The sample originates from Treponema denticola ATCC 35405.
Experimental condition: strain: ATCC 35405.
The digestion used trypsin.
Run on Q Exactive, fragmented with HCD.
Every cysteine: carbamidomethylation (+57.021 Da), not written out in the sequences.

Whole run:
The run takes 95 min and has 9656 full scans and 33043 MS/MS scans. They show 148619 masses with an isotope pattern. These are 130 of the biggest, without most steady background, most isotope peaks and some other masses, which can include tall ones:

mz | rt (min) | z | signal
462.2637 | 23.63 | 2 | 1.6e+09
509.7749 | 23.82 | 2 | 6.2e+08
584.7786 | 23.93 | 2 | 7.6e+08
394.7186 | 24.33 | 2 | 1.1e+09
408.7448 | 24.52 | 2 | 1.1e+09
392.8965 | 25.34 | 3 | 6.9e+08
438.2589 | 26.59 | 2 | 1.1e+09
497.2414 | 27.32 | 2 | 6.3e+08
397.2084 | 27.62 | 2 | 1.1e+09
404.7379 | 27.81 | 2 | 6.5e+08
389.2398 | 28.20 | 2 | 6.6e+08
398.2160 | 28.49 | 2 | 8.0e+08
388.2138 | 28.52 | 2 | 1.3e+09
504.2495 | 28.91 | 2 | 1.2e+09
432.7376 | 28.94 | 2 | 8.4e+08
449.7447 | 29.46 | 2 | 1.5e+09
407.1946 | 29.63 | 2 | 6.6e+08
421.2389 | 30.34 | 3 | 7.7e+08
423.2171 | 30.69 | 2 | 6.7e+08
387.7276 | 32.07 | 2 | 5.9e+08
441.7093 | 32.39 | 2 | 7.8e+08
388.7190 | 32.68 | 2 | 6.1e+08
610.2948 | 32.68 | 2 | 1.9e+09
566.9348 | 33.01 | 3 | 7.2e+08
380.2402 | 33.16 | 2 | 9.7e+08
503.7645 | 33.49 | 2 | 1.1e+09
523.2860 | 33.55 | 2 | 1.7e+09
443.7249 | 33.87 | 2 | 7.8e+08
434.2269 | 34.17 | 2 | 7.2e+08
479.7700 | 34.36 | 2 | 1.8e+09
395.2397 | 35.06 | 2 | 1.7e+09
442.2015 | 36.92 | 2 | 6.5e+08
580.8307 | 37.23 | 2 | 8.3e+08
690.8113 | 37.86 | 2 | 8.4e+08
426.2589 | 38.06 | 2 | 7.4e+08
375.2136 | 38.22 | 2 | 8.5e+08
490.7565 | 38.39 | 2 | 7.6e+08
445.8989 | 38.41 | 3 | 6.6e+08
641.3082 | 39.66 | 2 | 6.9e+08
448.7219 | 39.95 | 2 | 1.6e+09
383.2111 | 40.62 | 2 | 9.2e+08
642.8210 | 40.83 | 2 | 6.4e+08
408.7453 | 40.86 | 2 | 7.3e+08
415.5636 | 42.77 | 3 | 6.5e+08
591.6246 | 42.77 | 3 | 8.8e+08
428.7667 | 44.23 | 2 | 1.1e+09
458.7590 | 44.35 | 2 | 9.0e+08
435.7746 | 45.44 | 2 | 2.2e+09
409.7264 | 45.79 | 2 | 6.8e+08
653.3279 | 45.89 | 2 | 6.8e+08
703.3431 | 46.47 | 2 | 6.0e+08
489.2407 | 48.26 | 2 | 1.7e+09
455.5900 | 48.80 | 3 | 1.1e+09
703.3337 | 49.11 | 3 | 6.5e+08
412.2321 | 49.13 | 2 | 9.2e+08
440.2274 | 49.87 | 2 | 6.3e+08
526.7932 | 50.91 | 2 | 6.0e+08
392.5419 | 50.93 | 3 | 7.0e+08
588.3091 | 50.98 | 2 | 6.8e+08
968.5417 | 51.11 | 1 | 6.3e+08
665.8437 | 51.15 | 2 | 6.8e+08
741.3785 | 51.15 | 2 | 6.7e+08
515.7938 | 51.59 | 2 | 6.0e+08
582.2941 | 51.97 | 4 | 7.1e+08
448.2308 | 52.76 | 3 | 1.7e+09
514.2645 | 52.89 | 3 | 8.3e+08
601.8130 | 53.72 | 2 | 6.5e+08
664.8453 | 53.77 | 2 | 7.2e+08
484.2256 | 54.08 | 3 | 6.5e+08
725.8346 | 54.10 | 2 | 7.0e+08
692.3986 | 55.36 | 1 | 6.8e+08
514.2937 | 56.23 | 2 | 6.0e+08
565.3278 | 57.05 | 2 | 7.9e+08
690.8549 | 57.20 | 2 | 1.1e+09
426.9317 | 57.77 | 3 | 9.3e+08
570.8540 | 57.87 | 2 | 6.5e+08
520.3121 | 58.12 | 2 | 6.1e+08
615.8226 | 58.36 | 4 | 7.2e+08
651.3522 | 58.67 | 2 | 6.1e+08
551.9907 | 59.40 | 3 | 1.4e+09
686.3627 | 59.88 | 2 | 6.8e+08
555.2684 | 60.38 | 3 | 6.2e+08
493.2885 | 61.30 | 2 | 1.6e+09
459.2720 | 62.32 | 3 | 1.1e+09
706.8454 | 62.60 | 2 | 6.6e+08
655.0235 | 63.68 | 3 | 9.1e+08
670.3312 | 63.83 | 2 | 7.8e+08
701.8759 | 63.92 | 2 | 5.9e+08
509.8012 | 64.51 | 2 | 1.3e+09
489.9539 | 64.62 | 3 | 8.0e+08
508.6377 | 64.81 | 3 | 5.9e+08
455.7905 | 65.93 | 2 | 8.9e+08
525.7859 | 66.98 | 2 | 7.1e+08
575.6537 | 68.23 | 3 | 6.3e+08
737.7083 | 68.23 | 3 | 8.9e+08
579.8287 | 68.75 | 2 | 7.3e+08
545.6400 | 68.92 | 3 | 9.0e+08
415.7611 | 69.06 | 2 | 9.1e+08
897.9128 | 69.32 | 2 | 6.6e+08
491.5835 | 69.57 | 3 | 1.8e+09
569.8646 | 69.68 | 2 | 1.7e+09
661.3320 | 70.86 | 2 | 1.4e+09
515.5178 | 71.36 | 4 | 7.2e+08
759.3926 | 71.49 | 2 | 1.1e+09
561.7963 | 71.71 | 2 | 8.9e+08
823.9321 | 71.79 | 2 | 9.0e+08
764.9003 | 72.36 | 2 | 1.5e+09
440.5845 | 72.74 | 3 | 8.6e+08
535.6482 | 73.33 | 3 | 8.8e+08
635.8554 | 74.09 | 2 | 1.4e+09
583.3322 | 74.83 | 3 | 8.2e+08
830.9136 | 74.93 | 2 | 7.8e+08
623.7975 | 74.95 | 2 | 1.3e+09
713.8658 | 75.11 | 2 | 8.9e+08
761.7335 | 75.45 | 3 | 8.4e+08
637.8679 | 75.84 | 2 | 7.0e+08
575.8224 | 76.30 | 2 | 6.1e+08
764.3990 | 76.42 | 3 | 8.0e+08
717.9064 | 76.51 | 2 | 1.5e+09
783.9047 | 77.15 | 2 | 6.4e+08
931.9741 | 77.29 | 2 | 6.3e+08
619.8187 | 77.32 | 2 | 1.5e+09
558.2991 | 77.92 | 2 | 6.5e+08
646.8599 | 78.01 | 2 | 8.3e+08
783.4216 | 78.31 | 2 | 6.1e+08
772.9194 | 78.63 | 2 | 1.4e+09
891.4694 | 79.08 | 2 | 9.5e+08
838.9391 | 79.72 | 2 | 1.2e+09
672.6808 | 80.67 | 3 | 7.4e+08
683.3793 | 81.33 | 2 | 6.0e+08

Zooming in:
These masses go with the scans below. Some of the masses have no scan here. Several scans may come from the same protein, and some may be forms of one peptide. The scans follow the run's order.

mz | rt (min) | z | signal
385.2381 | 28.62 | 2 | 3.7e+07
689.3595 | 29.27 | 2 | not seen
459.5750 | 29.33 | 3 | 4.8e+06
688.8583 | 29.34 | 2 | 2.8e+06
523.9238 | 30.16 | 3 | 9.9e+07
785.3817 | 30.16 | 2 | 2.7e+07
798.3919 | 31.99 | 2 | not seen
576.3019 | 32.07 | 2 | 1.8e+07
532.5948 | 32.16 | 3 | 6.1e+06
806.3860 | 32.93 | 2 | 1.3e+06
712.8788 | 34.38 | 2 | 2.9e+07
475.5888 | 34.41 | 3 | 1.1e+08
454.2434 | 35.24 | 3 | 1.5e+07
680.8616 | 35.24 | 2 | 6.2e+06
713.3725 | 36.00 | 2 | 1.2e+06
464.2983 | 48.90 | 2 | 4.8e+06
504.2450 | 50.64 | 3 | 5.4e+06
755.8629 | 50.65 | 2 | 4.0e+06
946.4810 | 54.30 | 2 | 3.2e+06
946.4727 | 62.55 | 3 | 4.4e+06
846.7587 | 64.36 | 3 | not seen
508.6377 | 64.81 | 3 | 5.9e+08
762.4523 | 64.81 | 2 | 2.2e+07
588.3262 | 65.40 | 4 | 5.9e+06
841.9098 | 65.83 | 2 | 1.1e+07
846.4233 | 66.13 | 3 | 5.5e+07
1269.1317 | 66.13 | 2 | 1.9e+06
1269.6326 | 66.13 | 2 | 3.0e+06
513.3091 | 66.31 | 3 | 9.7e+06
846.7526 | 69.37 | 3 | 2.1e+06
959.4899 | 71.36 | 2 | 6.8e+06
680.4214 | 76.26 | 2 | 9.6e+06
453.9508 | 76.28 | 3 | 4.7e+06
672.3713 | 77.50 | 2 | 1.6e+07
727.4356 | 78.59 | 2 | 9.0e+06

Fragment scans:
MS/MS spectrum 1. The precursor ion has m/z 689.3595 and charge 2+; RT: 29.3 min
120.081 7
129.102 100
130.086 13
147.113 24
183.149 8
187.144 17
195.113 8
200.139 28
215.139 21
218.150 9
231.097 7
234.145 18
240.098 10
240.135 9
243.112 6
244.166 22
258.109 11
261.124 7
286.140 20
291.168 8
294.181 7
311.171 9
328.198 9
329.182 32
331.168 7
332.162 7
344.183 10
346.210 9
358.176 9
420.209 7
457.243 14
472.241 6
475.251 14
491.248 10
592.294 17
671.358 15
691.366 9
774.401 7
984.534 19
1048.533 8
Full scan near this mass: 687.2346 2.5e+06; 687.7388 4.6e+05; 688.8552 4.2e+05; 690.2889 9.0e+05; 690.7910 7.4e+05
Sequence: AKEPLM[Oxidation]VTAGESK via the M+1 peak (confidence 98%)
Source protein: Small ribosomal subunit protein uS9 (rpsI, Q73PE6)
What each peak is: y1-H2O at 129.102; b3 at 329.182; b2 at 200.139; y1 at 147.113; y10-CH4SO at 984.534; y2 at 234.145; y6 at 592.294; y1-NH3 at 130.086; internal-AGE at 258.109; y5 at 491.248; internal-AGE-H2O at 240.098; y7 at 691.366; b3-H2O at 311.171; y10 at 1048.533; y4 at 420.209; y8-CH4SO at 774.401

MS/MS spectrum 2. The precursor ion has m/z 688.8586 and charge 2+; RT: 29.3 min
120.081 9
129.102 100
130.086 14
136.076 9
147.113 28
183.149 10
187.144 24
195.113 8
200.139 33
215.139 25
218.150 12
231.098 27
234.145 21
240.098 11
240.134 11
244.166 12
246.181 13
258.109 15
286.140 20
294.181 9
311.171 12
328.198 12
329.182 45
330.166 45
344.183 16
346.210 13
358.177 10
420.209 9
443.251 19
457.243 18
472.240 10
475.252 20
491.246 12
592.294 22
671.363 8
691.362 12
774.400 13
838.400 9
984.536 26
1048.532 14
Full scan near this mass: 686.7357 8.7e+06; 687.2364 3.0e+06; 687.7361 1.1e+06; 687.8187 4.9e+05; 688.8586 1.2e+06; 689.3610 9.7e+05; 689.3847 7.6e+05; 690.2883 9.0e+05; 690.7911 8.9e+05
Sequence: AKEPLM[Oxidation]VTAGESK (confidence 99%)
Source protein: Small ribosomal subunit protein uS9 (rpsI, Q73PE6)
What each peak is: y1-H2O at 129.102; b3 at 329.182; b2 at 200.139; y1 at 147.113; y10-CH4SO at 984.536; y6 at 592.294; y2 at 234.145; internal-AGE at 258.109; y1-NH3 at 130.086; y10 at 1048.532; y8-CH4SO at 774.400; b3-H2O at 311.171; y7 at 691.362; y5 at 491.246; internal-AGE-H2O at 240.098; internal-PLM[Oxidation] at 358.177; y4 at 420.209; y8 at 838.400

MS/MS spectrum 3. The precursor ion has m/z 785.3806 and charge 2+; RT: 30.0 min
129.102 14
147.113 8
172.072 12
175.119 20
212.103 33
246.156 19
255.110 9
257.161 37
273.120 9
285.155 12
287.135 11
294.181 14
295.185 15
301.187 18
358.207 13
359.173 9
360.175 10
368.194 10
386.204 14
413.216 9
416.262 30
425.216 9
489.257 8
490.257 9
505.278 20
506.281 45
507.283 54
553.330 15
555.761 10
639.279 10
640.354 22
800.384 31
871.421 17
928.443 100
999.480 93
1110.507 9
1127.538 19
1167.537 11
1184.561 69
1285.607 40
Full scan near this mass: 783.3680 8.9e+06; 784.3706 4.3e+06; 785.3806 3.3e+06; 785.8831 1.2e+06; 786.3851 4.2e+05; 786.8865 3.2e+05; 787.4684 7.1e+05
Sequence: GGGLTGQAGACSHGIAR (confidence 99%)
Source protein: Small ribosomal subunit protein uS9 (rpsI, Q73PE6)
What each peak is: y9 at 928.443; y10 at 999.480; y12 at 1184.561; y13 at 1285.607; a4 at 257.161; y7 at 800.384; y4 at 416.262; y6 at 640.354; y1 at 175.119; y11 at 1127.538; y2 at 246.156; y8 at 871.421; b5 at 386.204; a5 at 358.207; b3 at 172.072; b4 at 285.155; internal-TGQ at 287.135; y12-NH3 at 1167.537; b5-H2O at 368.194; y11-NH3++ at 555.761; y11-NH3 at 1110.507; b6-H2O at 425.216

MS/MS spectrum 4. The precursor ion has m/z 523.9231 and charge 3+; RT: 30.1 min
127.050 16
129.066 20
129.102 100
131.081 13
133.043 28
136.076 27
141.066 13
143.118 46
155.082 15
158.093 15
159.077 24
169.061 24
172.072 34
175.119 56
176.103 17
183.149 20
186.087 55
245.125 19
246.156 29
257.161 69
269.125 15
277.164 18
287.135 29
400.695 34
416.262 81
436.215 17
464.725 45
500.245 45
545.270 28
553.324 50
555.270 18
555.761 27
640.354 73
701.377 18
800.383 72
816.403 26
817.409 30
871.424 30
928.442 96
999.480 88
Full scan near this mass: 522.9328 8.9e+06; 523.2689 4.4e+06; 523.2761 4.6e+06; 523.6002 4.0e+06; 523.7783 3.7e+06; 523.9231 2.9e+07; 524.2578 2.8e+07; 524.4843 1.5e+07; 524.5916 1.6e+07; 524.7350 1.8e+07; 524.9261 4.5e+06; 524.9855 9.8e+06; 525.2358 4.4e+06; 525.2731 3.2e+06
The same neutral mass as scan 3, in a different charge state and at about the same time. The peaks in common include scan 3's y1, y2, y4, y6, y7, y8, y9 and y10.
Sequence: GGGLTGQAGACSHGIAR (confidence 99%)
Source protein: Small ribosomal subunit protein uS9 (rpsI, Q73PE6)
What each peak is: y9 at 928.442; y10 at 999.480; y4 at 416.262; y6 at 640.354; y7 at 800.383; y1 at 175.119; internal-GQ at 186.087; y5 at 553.324; y9++ at 464.725; y10++ at 500.245; b3 at 172.072; y7++ at 400.695; y8 at 871.424; y2 at 246.156; internal-TGQ at 287.135; Imm-C(cam) at 133.043; y11-NH3++ at 555.761; internal-TG at 159.077; internal-AG at 129.066; y11-H2O++ at 555.270; y5++ at 277.164; y8++ at 436.215; internal-TGQ-H2O at 269.125; y1-NH3 at 158.093; internal-TG-CO at 131.081; internal-TG-H2O at 141.066

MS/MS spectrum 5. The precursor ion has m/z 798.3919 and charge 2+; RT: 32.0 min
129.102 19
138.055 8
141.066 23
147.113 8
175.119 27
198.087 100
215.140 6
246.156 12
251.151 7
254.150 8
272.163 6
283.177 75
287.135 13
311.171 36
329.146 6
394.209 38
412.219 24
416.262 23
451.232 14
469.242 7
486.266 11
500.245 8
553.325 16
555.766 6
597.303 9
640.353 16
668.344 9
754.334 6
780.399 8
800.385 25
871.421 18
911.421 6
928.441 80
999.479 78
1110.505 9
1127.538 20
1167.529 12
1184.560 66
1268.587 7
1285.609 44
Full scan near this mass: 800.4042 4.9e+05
Against scan 4, the neutral mass is about 26.02 Da heavier. The peaks in common include that scan's y4, y5, y6, y7, y8, y9, y10 and y10++. Shifted by that mass: scan 4's b3 to 198.087.
Sequence: [Delta:H(2)C(2)]-GGGLTGQAGACSHGIAR (confidence 90%)
Source protein: Small ribosomal subunit protein uS9 (rpsI, Q73PE6)
What each peak is: b3 at 198.087; y9 at 928.441; y10 at 999.479; a4 at 283.177; y12 at 1184.560; y13 at 1285.609; b5-H2O at 394.209; b4 at 311.171; y1 at 175.119; y7 at 800.385; b5 at 412.219; y4 at 416.262; b2 at 141.066; y11 at 1127.538; y8 at 871.421; y6 at 640.353; y5 at 553.325; b6-H2O at 451.232; internal-TGQ at 287.135; y2 at 246.156; y12-NH3 at 1167.529; b7 at 597.303; y11-NH3 at 1110.505; internal-GLT-H2O at 254.150; y10++ at 500.245; y13-NH3 at 1268.587; b6 at 469.242; internal-LT at 215.140; y9-NH3 at 911.421; internal-GLT at 272.163

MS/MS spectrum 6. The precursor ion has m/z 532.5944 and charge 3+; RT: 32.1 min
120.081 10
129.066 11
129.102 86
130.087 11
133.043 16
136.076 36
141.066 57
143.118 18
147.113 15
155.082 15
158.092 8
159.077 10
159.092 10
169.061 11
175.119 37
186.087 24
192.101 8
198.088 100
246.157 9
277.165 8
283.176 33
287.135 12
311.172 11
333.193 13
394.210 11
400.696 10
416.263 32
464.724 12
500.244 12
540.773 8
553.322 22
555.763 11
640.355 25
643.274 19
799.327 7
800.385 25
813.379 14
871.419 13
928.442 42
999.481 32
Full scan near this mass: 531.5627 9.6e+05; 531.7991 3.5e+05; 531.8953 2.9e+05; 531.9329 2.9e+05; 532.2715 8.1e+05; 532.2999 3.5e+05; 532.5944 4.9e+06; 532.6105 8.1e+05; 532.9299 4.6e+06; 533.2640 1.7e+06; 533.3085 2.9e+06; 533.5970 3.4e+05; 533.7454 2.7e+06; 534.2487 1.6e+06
Same neutral mass as scan 5, in a different charge state and at about the same time. The peaks in common include that scan's y4, y5, y6, y7, y8, y9, y10 and y10++.
Sequence: [Delta:H(2)C(2)]-GGGLTGQAGACSHGIAR (confidence 90%)
Source protein: Small ribosomal subunit protein uS9 (rpsI, Q73PE6)
What each peak is: b3 at 198.088; b2 at 141.066; y9 at 928.442; y1 at 175.119; a4 at 283.176; y4 at 416.263; y10 at 999.481; y7 at 800.385; y6 at 640.355; internal-GQ at 186.087; y5 at 553.322; Imm-C(cam) at 133.043; y8 at 871.419; y9++ at 464.724; internal-TGQ at 287.135; y10++ at 500.244; internal-AG at 129.066; y11-NH3++ at 555.763; b5-H2O at 394.210; b4 at 311.172; internal-TG at 159.077; y7++ at 400.696; y2 at 246.157; y1-NH3 at 158.092; y5++ at 277.165

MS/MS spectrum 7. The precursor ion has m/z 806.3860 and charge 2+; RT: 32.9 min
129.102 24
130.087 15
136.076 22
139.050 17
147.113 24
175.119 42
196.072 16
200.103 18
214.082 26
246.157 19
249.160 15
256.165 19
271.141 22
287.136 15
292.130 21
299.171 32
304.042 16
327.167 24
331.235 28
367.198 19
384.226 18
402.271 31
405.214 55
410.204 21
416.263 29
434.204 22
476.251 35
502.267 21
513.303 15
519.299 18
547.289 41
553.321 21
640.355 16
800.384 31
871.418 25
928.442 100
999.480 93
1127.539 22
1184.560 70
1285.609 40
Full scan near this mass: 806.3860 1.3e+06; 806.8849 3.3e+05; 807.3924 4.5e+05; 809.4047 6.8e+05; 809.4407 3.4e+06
Compared with scan 4, this peptide measures about 42.01 Da heavier. Recurring here: scan 4's y2, y4, y5, y6, y7, y8, y9 and y10. Shifted by that mass: that scan's b3 to 214.082.
Sequence: [Acetyl]-GGGLTGQAGACSHGIAR (confidence 80%)
Source protein: Small ribosomal subunit protein uS9 (rpsI, Q73PE6), if the peptide is right
What each peak is: y9 at 928.442; y10 at 999.480; y12 at 1184.560; y1 at 175.119; y13 at 1285.609; a4 at 299.171; y7 at 800.384; y4 at 416.263; b3 at 214.082; y8 at 871.418; b4 at 327.167; y11 at 1127.539; y5 at 553.321; b5-H2O at 410.204; y2 at 246.157; internal-QA at 200.103; b2-H2O at 139.050; y6 at 640.355; b3-H2O at 196.072; internal-TGQ at 287.136

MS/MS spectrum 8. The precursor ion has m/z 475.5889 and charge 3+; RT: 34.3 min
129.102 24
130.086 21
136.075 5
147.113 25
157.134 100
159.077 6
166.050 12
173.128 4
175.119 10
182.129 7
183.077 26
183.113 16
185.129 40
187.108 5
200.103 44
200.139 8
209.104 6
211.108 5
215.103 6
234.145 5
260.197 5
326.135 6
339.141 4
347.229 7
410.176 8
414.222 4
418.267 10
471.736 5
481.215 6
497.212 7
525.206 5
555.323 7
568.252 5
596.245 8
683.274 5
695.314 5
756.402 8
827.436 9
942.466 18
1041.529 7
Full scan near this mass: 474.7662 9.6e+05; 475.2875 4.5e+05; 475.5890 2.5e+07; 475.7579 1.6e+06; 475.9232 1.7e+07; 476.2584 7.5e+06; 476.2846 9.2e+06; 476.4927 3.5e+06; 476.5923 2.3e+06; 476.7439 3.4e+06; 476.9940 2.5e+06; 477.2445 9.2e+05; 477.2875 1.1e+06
Sequence: ALAQVDASNHASLK (confidence 99%)
Source protein: Small ribosomal subunit protein uS9 (rpsI, Q73PE6)
What each peak is: a2 at 157.134; internal-AQ at 200.103; b2 at 185.129; y1 at 147.113; y1-H2O at 129.102; y1-NH3 at 130.086; y9 at 942.466; y4 at 418.267; y8 at 827.436; internal-ASNH at 410.176; y3 at 347.229; y5 at 555.323; y10 at 1041.529; internal-AS at 159.077; internal-VD at 215.103; internal-HA at 209.104; y2 at 260.197; y9++ at 471.736; internal-VD-CO at 187.108; y8++ at 414.222; internal-SNH at 339.141

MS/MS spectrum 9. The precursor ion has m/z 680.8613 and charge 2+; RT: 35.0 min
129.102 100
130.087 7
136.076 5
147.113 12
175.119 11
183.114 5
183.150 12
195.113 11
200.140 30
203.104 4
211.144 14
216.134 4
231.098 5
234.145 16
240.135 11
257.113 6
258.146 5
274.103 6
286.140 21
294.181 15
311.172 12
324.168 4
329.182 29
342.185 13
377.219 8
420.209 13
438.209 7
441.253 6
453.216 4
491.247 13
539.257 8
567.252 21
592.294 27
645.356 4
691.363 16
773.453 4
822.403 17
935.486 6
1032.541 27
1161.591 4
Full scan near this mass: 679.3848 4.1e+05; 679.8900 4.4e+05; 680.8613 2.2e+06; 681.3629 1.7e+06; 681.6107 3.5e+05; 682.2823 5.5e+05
Against scan 2, this peptide measures about 15.99 Da lighter. Recurring here: scan 2's b2, b3, y1, y2, y4, y5, y6 and y7. Moved by the same mass: scan 2's y8 to 822.403, y10 to 1032.541.
Sequence: AKEPLMVTAGESK (confidence 99%)
Source protein: Small ribosomal subunit protein uS9 (rpsI, Q73PE6)
What each peak is: y1-H2O at 129.102; b2 at 200.140; b3 at 329.182; y10 at 1032.541; y6 at 592.294; y8 at 822.403; y2 at 234.145; y7 at 691.363; internal-PL at 211.144; internal-PLM at 342.185; y4 at 420.209; y5 at 491.247; b3-H2O at 311.172; y1 at 147.113; internal-PL-CO at 183.150; internal-KE-H2O at 240.135; y1-NH3 at 130.087; y9 at 935.486; internal-GES at 274.103; internal-PLMV at 441.253; internal-KE at 258.146; b2-NH3 at 183.114; y11 at 1161.591; y2-H2O at 216.134

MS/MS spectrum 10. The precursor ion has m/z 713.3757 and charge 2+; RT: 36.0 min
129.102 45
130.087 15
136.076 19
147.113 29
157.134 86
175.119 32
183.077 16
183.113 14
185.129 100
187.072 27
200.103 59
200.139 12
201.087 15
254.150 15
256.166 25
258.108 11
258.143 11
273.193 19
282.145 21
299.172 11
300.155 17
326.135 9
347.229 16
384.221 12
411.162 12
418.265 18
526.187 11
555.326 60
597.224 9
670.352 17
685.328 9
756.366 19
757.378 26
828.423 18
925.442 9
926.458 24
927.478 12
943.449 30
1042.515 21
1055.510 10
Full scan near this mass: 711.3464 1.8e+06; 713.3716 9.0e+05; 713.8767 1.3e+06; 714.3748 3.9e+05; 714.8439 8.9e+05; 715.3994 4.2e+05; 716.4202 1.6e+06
Against scan 8, the neutral mass is about 0.99 Da heavier. The peaks in common include that scan's b2, y1, y3, y4 and y5. Shifted by that mass: scan 8's y8 to 828.423, y9 to 943.449, y10 to 1042.515.
Sequence: ALAQVDASN[Deamidated]HASLK (confidence 90%)
Source protein: Small ribosomal subunit protein uS9 (rpsI, Q73PE6)
What each peak is: b2 at 185.129; a2 at 157.134; y5 at 555.326; internal-AQ at 200.103; y1-H2O at 129.102; y9 at 943.449; y1 at 147.113; internal-DA at 187.072; y7 at 757.378; b3 at 256.166; y10 at 1042.515; y8 at 828.423; y4 at 418.265; y6 at 670.352; y3 at 347.229; y1-NH3 at 130.087; internal-ASN[Deamidated]H at 411.162; b4 at 384.221; internal-AQV at 299.172; y9-H2O at 925.442

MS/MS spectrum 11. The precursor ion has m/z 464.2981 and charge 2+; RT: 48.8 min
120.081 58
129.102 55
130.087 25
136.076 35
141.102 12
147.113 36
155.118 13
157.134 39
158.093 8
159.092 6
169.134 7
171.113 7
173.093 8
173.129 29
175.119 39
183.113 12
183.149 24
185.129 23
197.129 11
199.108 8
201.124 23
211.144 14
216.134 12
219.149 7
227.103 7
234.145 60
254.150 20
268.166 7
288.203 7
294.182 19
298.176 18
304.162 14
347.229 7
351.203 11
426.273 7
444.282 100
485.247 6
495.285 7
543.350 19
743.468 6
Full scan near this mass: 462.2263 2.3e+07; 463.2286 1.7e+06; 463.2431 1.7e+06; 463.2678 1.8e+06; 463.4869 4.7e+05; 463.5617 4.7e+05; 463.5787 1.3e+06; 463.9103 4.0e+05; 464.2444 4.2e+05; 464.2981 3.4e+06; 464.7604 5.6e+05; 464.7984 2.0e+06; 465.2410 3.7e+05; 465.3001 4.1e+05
Sequence: IATVVPISK (confidence 99%)
Source protein: Glycine reductase complex selenoprotein GrdB2 (grdB-2, Q73KU8)
What each peak is: y4 at 444.282; y2 at 234.145; y1-H2O at 129.102; a2 at 157.134; y1 at 147.113; internal-TV-CO at 173.129; y1-NH3 at 130.087; internal-PI-CO at 183.149; internal-TV at 201.124; b2 at 185.129; y5 at 543.350; internal-PIS at 298.176; internal-PI at 211.144; internal-TV-H2O at 183.113; y2-H2O at 216.134; internal-VP at 197.129; internal-AT at 173.093; internal-VP-CO at 169.134; b3-H2O at 268.166; y4-H2O at 426.273; y3 at 347.229; y7 at 743.468

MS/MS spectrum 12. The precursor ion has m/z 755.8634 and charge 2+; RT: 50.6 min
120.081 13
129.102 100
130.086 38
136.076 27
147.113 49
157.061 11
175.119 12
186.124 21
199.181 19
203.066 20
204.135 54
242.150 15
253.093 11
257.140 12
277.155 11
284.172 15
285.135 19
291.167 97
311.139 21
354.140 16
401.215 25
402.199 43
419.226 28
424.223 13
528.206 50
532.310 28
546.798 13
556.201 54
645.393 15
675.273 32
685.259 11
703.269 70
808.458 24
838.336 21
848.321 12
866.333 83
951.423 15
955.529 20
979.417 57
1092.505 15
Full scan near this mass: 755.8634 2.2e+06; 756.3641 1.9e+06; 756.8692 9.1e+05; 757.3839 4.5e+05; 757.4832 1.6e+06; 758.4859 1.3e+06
Sequence: SDTDHFYIIQSGK (confidence 99%)
Source protein: Cyclic nucleotide-binding protein (TDE_0067, Q73RM1)
What each peak is: y1-H2O at 129.102; y3 at 291.167; b7 at 866.333; b6 at 703.269; b8 at 979.417; b5 at 556.201; y2 at 204.135; a5 at 528.206; y1 at 147.113; y4-NH3 at 402.199; y1-NH3 at 130.086; a6 at 675.273; y5 at 532.310; y4 at 419.226; Imm-Y at 136.076; y4-H2O at 401.215; y7 at 808.458; internal-FY at 311.139; y2-H2O at 186.124; a7 at 838.336; b2 at 203.066; y8 at 955.529; internal-HF at 285.135; internal-TDH at 354.140; b9 at 1092.505; a8 at 951.423; y6 at 645.393; internal-IQ at 242.150; Imm-F at 120.081; internal-FYI at 424.223; y9++ at 546.798; internal-HF-CO at 257.140; b7-H2O at 848.321; internal-DH at 253.093; b6-H2O at 685.259; internal-YI at 277.155

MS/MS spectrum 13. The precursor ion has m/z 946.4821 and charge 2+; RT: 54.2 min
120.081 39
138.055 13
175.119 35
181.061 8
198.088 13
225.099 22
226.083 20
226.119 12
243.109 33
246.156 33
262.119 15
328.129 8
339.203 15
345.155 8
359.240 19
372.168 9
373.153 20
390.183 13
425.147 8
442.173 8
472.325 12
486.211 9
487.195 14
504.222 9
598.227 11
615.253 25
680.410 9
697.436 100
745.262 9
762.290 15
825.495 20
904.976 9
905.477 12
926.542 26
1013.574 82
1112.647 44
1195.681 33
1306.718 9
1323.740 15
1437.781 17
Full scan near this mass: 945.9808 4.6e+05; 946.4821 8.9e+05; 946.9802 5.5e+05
Sequence: QNFNQM[Oxidation]VSTQPQLIAR via the M+1 peak (confidence 99%)
Source protein: Cyclic nucleotide-binding protein (TDE_0067, Q73RM1)
What each peak is: y6 at 697.436; y9 at 1013.574; y10 at 1112.647; Imm-F at 120.081; y1 at 175.119; b2 at 243.109; y2 at 246.156; y11-CH4SO at 1195.681; y8 at 926.542; b5-NH3 at 615.253; b2-H2O at 225.099; b3-NH3 at 373.153; y7 at 825.495; b2-NH3 at 226.083; y3 at 359.240; y13-CH4SO at 1437.781; internal-NF at 262.119; y12-CH4SO at 1323.740; b6-NH3 at 762.290; internal-PQL at 339.203; b4-NH3 at 487.195; internal-QP at 226.119; y4 at 472.325; b4 at 504.222; b4-H2O at 486.211; b3-H2O at 372.168; y6-NH3 at 680.410

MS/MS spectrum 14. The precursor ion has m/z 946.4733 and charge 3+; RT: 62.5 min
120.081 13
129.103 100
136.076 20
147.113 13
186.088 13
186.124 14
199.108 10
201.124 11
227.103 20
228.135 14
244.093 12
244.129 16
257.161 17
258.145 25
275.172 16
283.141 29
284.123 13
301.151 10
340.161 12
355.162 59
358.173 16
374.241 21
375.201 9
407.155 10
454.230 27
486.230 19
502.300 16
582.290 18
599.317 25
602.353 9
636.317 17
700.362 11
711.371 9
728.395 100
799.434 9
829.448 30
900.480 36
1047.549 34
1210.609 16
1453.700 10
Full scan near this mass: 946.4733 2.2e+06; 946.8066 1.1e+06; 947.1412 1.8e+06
Sequence: DGKGQLTVNDKDINEYFATPEQVQK (confidence 99%)
Source protein: Small ribosomal subunit protein uS9 (rpsI, Q73PE6)
What each peak is: y1-H2O at 129.103; y6 at 728.395; internal-PEQ at 355.162; y8 at 900.480; y9 at 1047.549; y7 at 829.448; b3-H2O at 283.141; internal-PEQV at 454.230; b6 at 599.317; y2-NH3 at 258.145; y3 at 374.241; Imm-Y at 136.076; internal-PE at 227.103; b5 at 486.230; b6-NH3 at 582.290; b12++ at 636.317; y2-H2O at 257.161; b4 at 358.173; internal-DK at 244.129; y2 at 275.172; y4 at 502.300; y10 at 1210.609; internal-GK at 186.124; internal-IN at 228.135; Imm-F at 120.081; internal-GQ at 186.088; y1 at 147.113; b3-NH3 at 284.123; b4-H2O at 340.161; internal-NE at 244.093; b7 at 700.362; internal-TV at 201.124; internal-NEY at 407.155; y12 at 1453.700; internal-TP at 199.108; b3 at 301.151; y6-NH3 at 711.371; b8 at 799.434

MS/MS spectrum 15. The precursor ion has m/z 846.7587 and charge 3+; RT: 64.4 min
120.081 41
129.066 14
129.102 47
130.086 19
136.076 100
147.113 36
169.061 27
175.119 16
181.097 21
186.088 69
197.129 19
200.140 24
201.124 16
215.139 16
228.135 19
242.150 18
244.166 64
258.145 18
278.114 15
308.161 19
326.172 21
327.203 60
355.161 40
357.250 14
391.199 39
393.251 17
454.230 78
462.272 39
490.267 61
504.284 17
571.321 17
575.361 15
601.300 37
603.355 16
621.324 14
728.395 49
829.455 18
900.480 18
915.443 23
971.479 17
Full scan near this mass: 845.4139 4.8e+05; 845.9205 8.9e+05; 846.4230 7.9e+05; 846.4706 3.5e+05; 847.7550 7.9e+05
Sequence: GQLTVNDKDINEYFATPEQVQK via the M+1 peak (confidence 90%)
Source protein: Small ribosomal subunit protein uS9 (rpsI, Q73PE6)
What each peak is: Imm-Y at 136.076; internal-PEQV at 454.230; b2 at 186.088; y6 at 728.395; y1-H2O at 129.102; Imm-F at 120.081; internal-PEQ at 355.161; y1 at 147.113; b2-NH3 at 169.061; y1-NH3 at 130.086; y2-NH3 at 258.145; y8 at 900.480; b9 at 971.479

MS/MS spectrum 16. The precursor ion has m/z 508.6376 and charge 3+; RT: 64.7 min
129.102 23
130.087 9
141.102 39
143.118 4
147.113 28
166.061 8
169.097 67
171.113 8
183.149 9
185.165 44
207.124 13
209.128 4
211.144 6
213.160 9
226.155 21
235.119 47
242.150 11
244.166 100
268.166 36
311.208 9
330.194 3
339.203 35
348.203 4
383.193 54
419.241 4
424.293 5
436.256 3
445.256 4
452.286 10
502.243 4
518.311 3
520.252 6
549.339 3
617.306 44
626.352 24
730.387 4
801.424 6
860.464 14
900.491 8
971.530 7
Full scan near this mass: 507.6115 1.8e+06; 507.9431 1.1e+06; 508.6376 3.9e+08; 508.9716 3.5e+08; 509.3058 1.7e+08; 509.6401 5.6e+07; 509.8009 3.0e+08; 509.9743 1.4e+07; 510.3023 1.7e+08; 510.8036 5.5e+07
Sequence: IVPAVAIPHPLGDPK (confidence 90%)
Source protein: Glycine reductase complex selenoprotein GrdB2 (grdB-2, Q73KU8)
What each peak is: y2 at 244.166; internal-PLGD at 383.193; a2 at 185.165; internal-PHPLGD at 617.306; internal-VPA at 268.166; internal-PAVA at 339.203; y1 at 147.113; y6 at 626.352; y1-H2O at 129.102; y2-H2O at 226.155; y8 at 860.464; internal-AVA at 242.150; internal-PAVAI at 452.286; b2 at 213.160; y1-NH3 at 130.087; internal-IPHP at 445.256; internal-AIPH at 419.241; internal-IPH at 348.203; internal-PAVAIP at 549.339

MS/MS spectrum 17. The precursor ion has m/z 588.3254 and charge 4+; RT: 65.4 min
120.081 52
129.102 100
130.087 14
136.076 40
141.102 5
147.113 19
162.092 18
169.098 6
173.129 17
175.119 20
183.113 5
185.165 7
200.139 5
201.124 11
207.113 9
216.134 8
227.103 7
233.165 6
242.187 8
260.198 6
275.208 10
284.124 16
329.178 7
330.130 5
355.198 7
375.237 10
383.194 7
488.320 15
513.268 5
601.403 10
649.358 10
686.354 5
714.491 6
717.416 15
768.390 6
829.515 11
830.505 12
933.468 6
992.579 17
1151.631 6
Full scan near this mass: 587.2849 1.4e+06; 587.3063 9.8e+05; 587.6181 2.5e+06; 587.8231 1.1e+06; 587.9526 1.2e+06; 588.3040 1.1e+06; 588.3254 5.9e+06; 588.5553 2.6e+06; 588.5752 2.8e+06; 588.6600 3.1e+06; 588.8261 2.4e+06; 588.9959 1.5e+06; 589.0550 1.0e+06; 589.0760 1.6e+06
Sequence: AKEPLM[Oxidation]VTAGESKYDIIITVR (confidence 99%)
Source protein: Small ribosomal subunit protein uS9 (rpsI, Q73PE6)
What each peak is: Imm-Y at 136.076; y1 at 175.119; y8 at 992.579; y4 at 488.320; y7 at 829.515; y5 at 601.403; y3 at 375.237; b3 at 329.178; internal-KEP at 355.198; y6 at 714.491; b7-NH3 at 768.390; b2-NH3 at 183.113; b6 at 686.354; b2 at 200.139

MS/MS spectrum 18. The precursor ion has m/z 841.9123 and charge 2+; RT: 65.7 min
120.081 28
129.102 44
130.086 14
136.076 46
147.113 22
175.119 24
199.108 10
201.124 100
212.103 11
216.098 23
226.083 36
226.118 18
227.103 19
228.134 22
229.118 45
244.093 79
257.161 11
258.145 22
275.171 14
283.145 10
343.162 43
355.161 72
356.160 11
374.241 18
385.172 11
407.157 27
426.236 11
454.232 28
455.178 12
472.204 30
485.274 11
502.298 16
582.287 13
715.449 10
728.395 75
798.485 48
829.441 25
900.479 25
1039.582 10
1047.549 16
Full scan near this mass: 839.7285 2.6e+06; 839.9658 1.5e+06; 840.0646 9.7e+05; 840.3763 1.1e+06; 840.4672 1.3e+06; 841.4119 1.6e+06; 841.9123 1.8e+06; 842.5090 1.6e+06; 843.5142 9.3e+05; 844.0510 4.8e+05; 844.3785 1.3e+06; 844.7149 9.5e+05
Sequence: DINEYFATPEQVQK via the M+1 peak (confidence 99%)
Source protein: Small ribosomal subunit protein uS9 (rpsI, Q73PE6)
What each peak is: a2 at 201.124; internal-NE at 244.093; y6 at 728.395; internal-PEQ at 355.161; Imm-Y at 136.076; b2 at 229.118; y1-H2O at 129.102; b3 at 343.162; internal-NE-H2O at 226.083; b4 at 472.204; Imm-F at 120.081; internal-PEQV at 454.232; internal-NEY at 407.157; y7 at 829.441; y8 at 900.479; internal-NE-CO at 216.098; y2-NH3 at 258.145; y1 at 147.113; internal-IN at 228.134; internal-PE at 227.103; y3 at 374.241; y4 at 502.298; y9 at 1047.549; y1-NH3 at 130.086; y2 at 275.171; internal-PEQVQ at 582.287; b4-NH3 at 455.178; y2-H2O at 257.161; y4-NH3 at 485.274; internal-TP at 199.108

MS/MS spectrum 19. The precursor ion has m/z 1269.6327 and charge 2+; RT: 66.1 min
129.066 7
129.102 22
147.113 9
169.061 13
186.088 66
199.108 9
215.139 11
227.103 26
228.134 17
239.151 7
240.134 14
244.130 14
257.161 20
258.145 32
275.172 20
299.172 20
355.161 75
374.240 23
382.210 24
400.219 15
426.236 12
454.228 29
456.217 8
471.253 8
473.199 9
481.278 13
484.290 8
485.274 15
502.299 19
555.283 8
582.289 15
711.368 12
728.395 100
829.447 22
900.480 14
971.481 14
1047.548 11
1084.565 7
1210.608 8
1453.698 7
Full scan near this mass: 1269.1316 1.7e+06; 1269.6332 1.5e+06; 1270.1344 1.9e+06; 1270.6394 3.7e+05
Sequence: GQLTVNDKDINEYFATPEQVQK via the M+1 peak (confidence 99%)
Source protein: Small ribosomal subunit protein uS9 (rpsI, Q73PE6)
What each peak is: y6 at 728.395; internal-PEQ at 355.161; b2 at 186.088; y2-NH3 at 258.145; internal-PEQV at 454.228; internal-PE at 227.103; b4-H2O at 382.210; y3 at 374.240; y7 at 829.447; y1-H2O at 129.102; y2-H2O at 257.161; y2 at 275.172; b3 at 299.172; y4 at 502.299; internal-IN at 228.134; b4 at 400.219; internal-PEQVQ at 582.289; y4-NH3 at 485.274; y8 at 900.480; internal-DK at 244.130; b9 at 971.481; b5-H2O at 481.278; b2-NH3 at 169.061; y6-NH3 at 711.368; y9 at 1047.548; internal-LT at 215.139; internal-TP at 199.108; y1 at 147.113; internal-NDKD at 473.199; y10 at 1210.608; internal-KDIN at 471.253; y4-H2O at 484.290; b10 at 1084.565; y12 at 1453.698

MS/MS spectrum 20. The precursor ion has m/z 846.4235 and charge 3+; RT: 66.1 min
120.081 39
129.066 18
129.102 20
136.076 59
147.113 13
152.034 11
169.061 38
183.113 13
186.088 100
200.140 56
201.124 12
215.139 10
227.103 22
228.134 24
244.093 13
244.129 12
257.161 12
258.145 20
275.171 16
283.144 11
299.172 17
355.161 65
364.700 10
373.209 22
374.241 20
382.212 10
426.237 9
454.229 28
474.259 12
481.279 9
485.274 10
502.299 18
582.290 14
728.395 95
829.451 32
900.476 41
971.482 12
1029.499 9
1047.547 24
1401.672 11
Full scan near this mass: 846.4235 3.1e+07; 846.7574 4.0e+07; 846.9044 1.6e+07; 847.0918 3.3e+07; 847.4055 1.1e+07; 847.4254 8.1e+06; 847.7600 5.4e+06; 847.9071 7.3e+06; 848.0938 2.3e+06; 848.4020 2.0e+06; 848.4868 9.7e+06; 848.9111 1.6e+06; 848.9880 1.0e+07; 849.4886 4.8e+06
Against scan 14, the neutral mass is about 300.15 Da lighter. Shared peaks include that scan's y1, y2, y3, y4, y6, y8 and y9. Shifted by that mass: that scan's b5 to 186.088 (b2 here), b6 to 299.172 (b3 here).
Sequence: GQLTVNDKDINEYFATPEQVQK (confidence 99%)
Source protein: Small ribosomal subunit protein uS9 (rpsI, Q73PE6)
What each peak is: b2 at 186.088; y6 at 728.395; internal-PEQ at 355.161; Imm-Y at 136.076; internal-IN-CO at 200.140; y8 at 900.476; Imm-F at 120.081; b2-NH3 at 169.061; internal-PEQV at 454.229; internal-IN at 228.134; y9 at 1047.547; internal-PE at 227.103; y3 at 374.241; y2-NH3 at 258.145; y1-H2O at 129.102; y4 at 502.299; b3 at 299.172; y2 at 275.171; internal-PEQVQ at 582.290; internal-TV-H2O at 183.113; y1 at 147.113; internal-NE at 244.093; b9 at 971.482; y2-H2O at 257.161; internal-DK at 244.129; internal-TV at 201.124; y6++ at 364.700; b4-H2O at 382.212; internal-LT at 215.139; y4-NH3 at 485.274; b5-H2O at 481.279

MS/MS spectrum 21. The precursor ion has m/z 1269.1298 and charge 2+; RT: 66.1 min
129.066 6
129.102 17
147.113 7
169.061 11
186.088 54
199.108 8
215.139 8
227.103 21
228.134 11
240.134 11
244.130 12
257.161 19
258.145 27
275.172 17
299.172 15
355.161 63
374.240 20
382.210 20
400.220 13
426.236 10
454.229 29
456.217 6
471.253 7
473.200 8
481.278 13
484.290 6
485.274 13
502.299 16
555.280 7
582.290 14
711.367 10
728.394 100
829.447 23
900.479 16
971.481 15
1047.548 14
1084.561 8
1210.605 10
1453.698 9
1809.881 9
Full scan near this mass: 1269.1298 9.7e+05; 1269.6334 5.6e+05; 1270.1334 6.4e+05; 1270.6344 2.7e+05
The same neutral mass as scan 20, in a different charge state and at about the same time. Recurring here: that scan's b9, y1, y2, y3, y4, y6, y8 and y9.
Sequence: GQLTVNDKDINEYFATPEQVQK (confidence 99%)
Source protein: Small ribosomal subunit protein uS9 (rpsI, Q73PE6)
What each peak is: y6 at 728.394; internal-PEQ at 355.161; b2 at 186.088; internal-PEQV at 454.229; y2-NH3 at 258.145; y7 at 829.447; internal-PE at 227.103; y3 at 374.240; b4-H2O at 382.210; y2-H2O at 257.161; y1-H2O at 129.102; y2 at 275.172; y4 at 502.299; y8 at 900.479; b3 at 299.172; b9 at 971.481; internal-PEQVQ at 582.290; y9 at 1047.548; b4 at 400.220; b5-H2O at 481.278; y4-NH3 at 485.274; internal-DK at 244.130; internal-IN at 228.134; b2-NH3 at 169.061; y10 at 1210.605; y6-NH3 at 711.367; b16 at 1809.881; y12 at 1453.698; b10 at 1084.561; internal-LT at 215.139; internal-TP at 199.108; internal-NDKD at 473.200; y1 at 147.113; internal-KDIN at 471.253; y4-H2O at 484.290

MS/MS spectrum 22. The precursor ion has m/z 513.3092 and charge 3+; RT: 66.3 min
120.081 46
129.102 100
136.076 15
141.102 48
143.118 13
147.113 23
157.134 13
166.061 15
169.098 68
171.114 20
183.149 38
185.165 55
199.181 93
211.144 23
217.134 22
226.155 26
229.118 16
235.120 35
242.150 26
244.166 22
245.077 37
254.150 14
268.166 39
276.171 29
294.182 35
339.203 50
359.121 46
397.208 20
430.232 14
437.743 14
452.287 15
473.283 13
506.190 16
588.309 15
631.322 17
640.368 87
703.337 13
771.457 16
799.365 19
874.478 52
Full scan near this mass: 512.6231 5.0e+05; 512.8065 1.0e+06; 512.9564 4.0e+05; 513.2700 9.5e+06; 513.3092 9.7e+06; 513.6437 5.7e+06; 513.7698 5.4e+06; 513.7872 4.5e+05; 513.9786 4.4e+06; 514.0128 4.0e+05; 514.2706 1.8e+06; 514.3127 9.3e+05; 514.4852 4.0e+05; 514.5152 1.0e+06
Sequence: unidentified

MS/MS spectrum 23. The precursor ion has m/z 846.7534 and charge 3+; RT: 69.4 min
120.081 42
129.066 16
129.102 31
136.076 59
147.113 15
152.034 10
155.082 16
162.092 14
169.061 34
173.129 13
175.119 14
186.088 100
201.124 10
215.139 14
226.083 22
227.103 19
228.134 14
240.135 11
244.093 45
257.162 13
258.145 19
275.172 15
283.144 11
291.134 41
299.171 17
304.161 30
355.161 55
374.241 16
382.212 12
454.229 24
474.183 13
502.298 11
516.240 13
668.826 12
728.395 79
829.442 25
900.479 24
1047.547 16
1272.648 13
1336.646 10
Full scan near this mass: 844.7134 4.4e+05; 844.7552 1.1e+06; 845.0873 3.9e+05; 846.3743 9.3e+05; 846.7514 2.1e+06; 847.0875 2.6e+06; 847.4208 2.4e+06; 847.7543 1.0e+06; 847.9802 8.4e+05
Against scan 20, the neutral mass is about 0.99 Da heavier. Recurring here: scan 20's b3, y1, y2, y3, y4, y6, y8 and y9.
Sequence: GQLTVNDKDIN[Deamidated]EYFATPEQVQK (confidence 50%) / GQLTVN[Deamidated]DKDINEYFATPEQVQK (confidence 25%) / GQLTVNDKDINEYFATPEQVQK via the M+1 peak (confidence 10%)
Source protein: Small ribosomal subunit protein uS9 (rpsI, Q73PE6)
What each peak is (top candidate): b2 at 186.088; y6 at 728.395; Imm-Y at 136.076; internal-PEQ at 355.161; Imm-F at 120.081; b2-NH3 at 169.061; y1-H2O at 129.102; y7 at 829.442; y8 at 900.479; internal-PEQV at 454.229; y2-NH3 at 258.145; internal-PE at 227.103; b3 at 299.171; y9 at 1047.547; y3 at 374.241; y1 at 147.113; y2 at 275.172; internal-LT at 215.139; internal-QV at 228.134; y2-H2O at 257.162; internal-TV-CO at 173.129; b4-H2O at 382.212; y4 at 502.298; internal-TV at 201.124

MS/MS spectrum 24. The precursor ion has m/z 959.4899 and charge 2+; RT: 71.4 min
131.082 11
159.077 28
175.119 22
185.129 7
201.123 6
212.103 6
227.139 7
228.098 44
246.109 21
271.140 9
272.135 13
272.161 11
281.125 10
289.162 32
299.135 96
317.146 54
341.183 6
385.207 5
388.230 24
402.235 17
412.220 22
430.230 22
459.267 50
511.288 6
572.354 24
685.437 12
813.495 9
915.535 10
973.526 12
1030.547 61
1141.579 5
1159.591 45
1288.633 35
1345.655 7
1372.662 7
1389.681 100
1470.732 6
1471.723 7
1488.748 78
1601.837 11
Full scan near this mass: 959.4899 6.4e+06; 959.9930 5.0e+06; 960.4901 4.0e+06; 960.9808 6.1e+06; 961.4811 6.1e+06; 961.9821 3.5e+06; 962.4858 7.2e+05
Sequence: SASAIVTEEGCQLLAVNR (confidence 99%)
Source protein: Cyclic nucleotide-binding protein (TDE_0067, Q73RM1)
What each peak is: y12 at 1389.681; b4-H2O at 299.135; y13 at 1488.748; y9 at 1030.547; b4 at 317.146; y4 at 459.267; y10 at 1159.591; b3-H2O at 228.098; y11 at 1288.633; y2 at 289.162; b2 at 159.077; y3 at 388.230; y5 at 572.354; b5 at 430.230; y1 at 175.119; b5-H2O at 412.220; b3 at 246.109; a5 at 402.235; y2-NH3 at 272.135; y6 at 685.437; y8 at 973.526; y14 at 1601.837; internal-SAI at 272.161; a2 at 131.082; y7 at 813.495; y12-NH3 at 1372.662; internal-AI at 185.129; y13-NH3 at 1471.723; internal-VT at 201.123; y13-H2O at 1470.732; b6-H2O at 511.288; y10-H2O at 1141.579

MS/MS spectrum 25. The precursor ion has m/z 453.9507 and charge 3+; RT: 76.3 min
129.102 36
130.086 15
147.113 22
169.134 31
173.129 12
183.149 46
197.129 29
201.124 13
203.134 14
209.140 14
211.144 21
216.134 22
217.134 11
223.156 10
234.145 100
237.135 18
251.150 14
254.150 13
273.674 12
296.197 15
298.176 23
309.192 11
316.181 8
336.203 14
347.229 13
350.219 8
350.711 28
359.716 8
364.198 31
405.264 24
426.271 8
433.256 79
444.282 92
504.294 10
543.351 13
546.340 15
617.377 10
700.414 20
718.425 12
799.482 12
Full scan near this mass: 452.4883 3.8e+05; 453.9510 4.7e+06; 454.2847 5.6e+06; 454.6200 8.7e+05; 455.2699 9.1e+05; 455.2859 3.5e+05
Relative to scan 11, this peptide measures about 432.25 Da heavier. The peaks in common include scan 11's y1, y2, y3, y4 and y5. Moved by the same mass: that scan's b2 to 617.377 (b6 here).
Sequence: PVVHIATVVPISK (confidence 99%)
Source protein: Glycine reductase complex selenoprotein GrdB2 (grdB-2, Q73KU8)
What each peak is: y2 at 234.145; y4 at 444.282; b4 at 433.256; internal-PI-CO at 183.149; y1-H2O at 129.102; a2 at 169.134; b2 at 197.129; b7-H2O++ at 350.711; a4 at 405.264; internal-PIS at 298.176; y2-H2O at 216.134; y1 at 147.113; internal-PI at 211.144; b7-H2O at 700.414; internal-VH at 237.135; y1-NH3 at 130.086; b5 at 546.340; b3 at 296.197; internal-VH-CO at 209.140; internal-VVH at 336.203; internal-HI at 251.150; y5 at 543.351; y3 at 347.229; internal-TV at 201.124; b8-H2O at 799.482; internal-TV-CO at 173.129; b7 at 718.425; b5++ at 273.674; b4++ at 217.134; b6++ at 309.192; b6 at 617.377; internal-HI-CO at 223.156; b7++ at 359.716; y4-H2O at 426.271; internal-VHI at 350.219

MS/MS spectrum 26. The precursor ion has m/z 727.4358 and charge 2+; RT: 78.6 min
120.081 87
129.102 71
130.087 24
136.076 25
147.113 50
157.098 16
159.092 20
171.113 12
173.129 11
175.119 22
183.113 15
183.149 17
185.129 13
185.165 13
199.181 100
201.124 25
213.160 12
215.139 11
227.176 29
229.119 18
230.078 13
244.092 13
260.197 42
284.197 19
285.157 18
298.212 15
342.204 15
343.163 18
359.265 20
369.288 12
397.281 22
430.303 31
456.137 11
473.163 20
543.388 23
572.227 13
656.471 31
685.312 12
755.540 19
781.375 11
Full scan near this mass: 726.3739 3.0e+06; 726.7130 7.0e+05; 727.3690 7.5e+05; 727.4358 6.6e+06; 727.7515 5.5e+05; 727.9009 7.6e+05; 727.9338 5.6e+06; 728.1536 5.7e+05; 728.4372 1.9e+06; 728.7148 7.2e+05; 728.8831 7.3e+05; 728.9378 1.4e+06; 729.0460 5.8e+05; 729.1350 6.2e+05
Sequence: ILDNNEVLLAVLK (confidence 99%)
Source protein: Cyclic nucleotide-binding protein (TDE_0067, Q73RM1)
What each peak is: a2 at 199.181; y1-H2O at 129.102; y1 at 147.113; y2 at 260.197; y4 at 430.303; y6 at 656.471; b2 at 227.176; internal-LD-CO at 201.124; y1-NH3 at 130.087; y5 at 543.388; internal-VLLA at 397.281; y3 at 359.265; internal-DNNE at 473.163; internal-LAV at 284.197; y7 at 755.540; internal-LDN at 343.163; internal-LD at 229.119; internal-LLA at 298.212; b3 at 342.204; internal-VL-CO at 185.165; internal-DN at 230.078; internal-LA at 185.129; internal-NE at 244.092; internal-VL at 213.160; internal-AV at 171.113; b7-NH3 at 781.375

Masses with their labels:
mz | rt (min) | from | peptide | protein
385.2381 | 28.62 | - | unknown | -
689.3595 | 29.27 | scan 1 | AKEPLM[Oxidation]VTAGESK via the M+1 peak | rpsI
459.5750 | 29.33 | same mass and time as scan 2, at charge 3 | AKEPLM[Oxidation]VTAGESK | rpsI
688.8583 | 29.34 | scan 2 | AKEPLM[Oxidation]VTAGESK | rpsI
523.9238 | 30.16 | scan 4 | GGGLTGQAGACSHGIAR | rpsI
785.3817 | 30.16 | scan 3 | GGGLTGQAGACSHGIAR | rpsI
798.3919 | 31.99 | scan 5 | [Delta:H(2)C(2)]-GGGLTGQAGACSHGIAR | rpsI
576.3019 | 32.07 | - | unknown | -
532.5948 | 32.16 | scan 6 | [Delta:H(2)C(2)]-GGGLTGQAGACSHGIAR | rpsI
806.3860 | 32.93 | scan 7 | [Acetyl]-GGGLTGQAGACSHGIAR (uncertain) | rpsI, if the peptide is right
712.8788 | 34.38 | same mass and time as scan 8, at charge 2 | ALAQVDASNHASLK | rpsI
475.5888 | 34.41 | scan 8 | ALAQVDASNHASLK | rpsI
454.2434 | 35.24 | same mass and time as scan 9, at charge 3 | AKEPLMVTAGESK | rpsI
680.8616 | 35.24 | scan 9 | AKEPLMVTAGESK | rpsI
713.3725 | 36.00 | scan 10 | ALAQVDASN[Deamidated]HASLK | rpsI
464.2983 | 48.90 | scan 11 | IATVVPISK | grdB-2
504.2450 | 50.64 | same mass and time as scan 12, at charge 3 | SDTDHFYIIQSGK | Cyclic nucleotide-binding protein (Q73RM1)
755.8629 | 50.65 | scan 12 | SDTDHFYIIQSGK | Cyclic nucleotide-binding protein (Q73RM1)
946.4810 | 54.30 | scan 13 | QNFNQM[Oxidation]VSTQPQLIAR via the M+1 peak | Cyclic nucleotide-binding protein (Q73RM1)
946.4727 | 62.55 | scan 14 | DGKGQLTVNDKDINEYFATPEQVQK | rpsI
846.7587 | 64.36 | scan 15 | GQLTVNDKDINEYFATPEQVQK via the M+1 peak | rpsI
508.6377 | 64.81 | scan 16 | IVPAVAIPHPLGDPK | grdB-2
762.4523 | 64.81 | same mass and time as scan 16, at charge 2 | IVPAVAIPHPLGDPK | grdB-2
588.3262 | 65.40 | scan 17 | AKEPLM[Oxidation]VTAGESKYDIIITVR | rpsI
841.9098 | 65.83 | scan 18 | DINEYFATPEQVQK via the M+1 peak | rpsI
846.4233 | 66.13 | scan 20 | GQLTVNDKDINEYFATPEQVQK | rpsI
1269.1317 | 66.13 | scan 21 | GQLTVNDKDINEYFATPEQVQK | rpsI
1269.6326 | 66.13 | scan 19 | GQLTVNDKDINEYFATPEQVQK via the M+1 peak | rpsI
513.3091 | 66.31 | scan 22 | unknown | -
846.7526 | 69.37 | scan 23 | GQLTVNDKDIN[Deamidated]EYFATPEQVQK (modification uncertain) | rpsI
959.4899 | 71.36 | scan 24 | SASAIVTEEGCQLLAVNR | Cyclic nucleotide-binding protein (Q73RM1)
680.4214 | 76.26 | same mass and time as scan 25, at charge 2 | PVVHIATVVPISK | grdB-2
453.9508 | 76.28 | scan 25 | PVVHIATVVPISK | grdB-2
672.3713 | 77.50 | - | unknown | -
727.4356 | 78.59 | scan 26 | ILDNNEVLLAVLK | Cyclic nucleotide-binding protein (Q73RM1)

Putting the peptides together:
- Scans 1, 2, 3, 4, 5, 6, 8, 9, 10, 14, 15, 17, 18, 19, 20, 21 and 23: 7 peptides of Small ribosomal subunit protein uS9 (rpsI, Q73PE6). These scans cover residues 17-93 of its 124 residues. Scan 7 may belong here too.
- Scans 11, 16 and 25: 3 peptides of Glycine reductase complex selenoprotein GrdB2 (grdB-2, Q73KU8). These scans cover residues 367-379 and 386-400 of its 431 residues.
- Scans 12, 13, 24 and 26: 4 peptides of Cyclic nucleotide-binding protein (TDE_0067, Q73RM1). These scans cover residues 21-33, 228-240 and 257-290 of its 415 residues.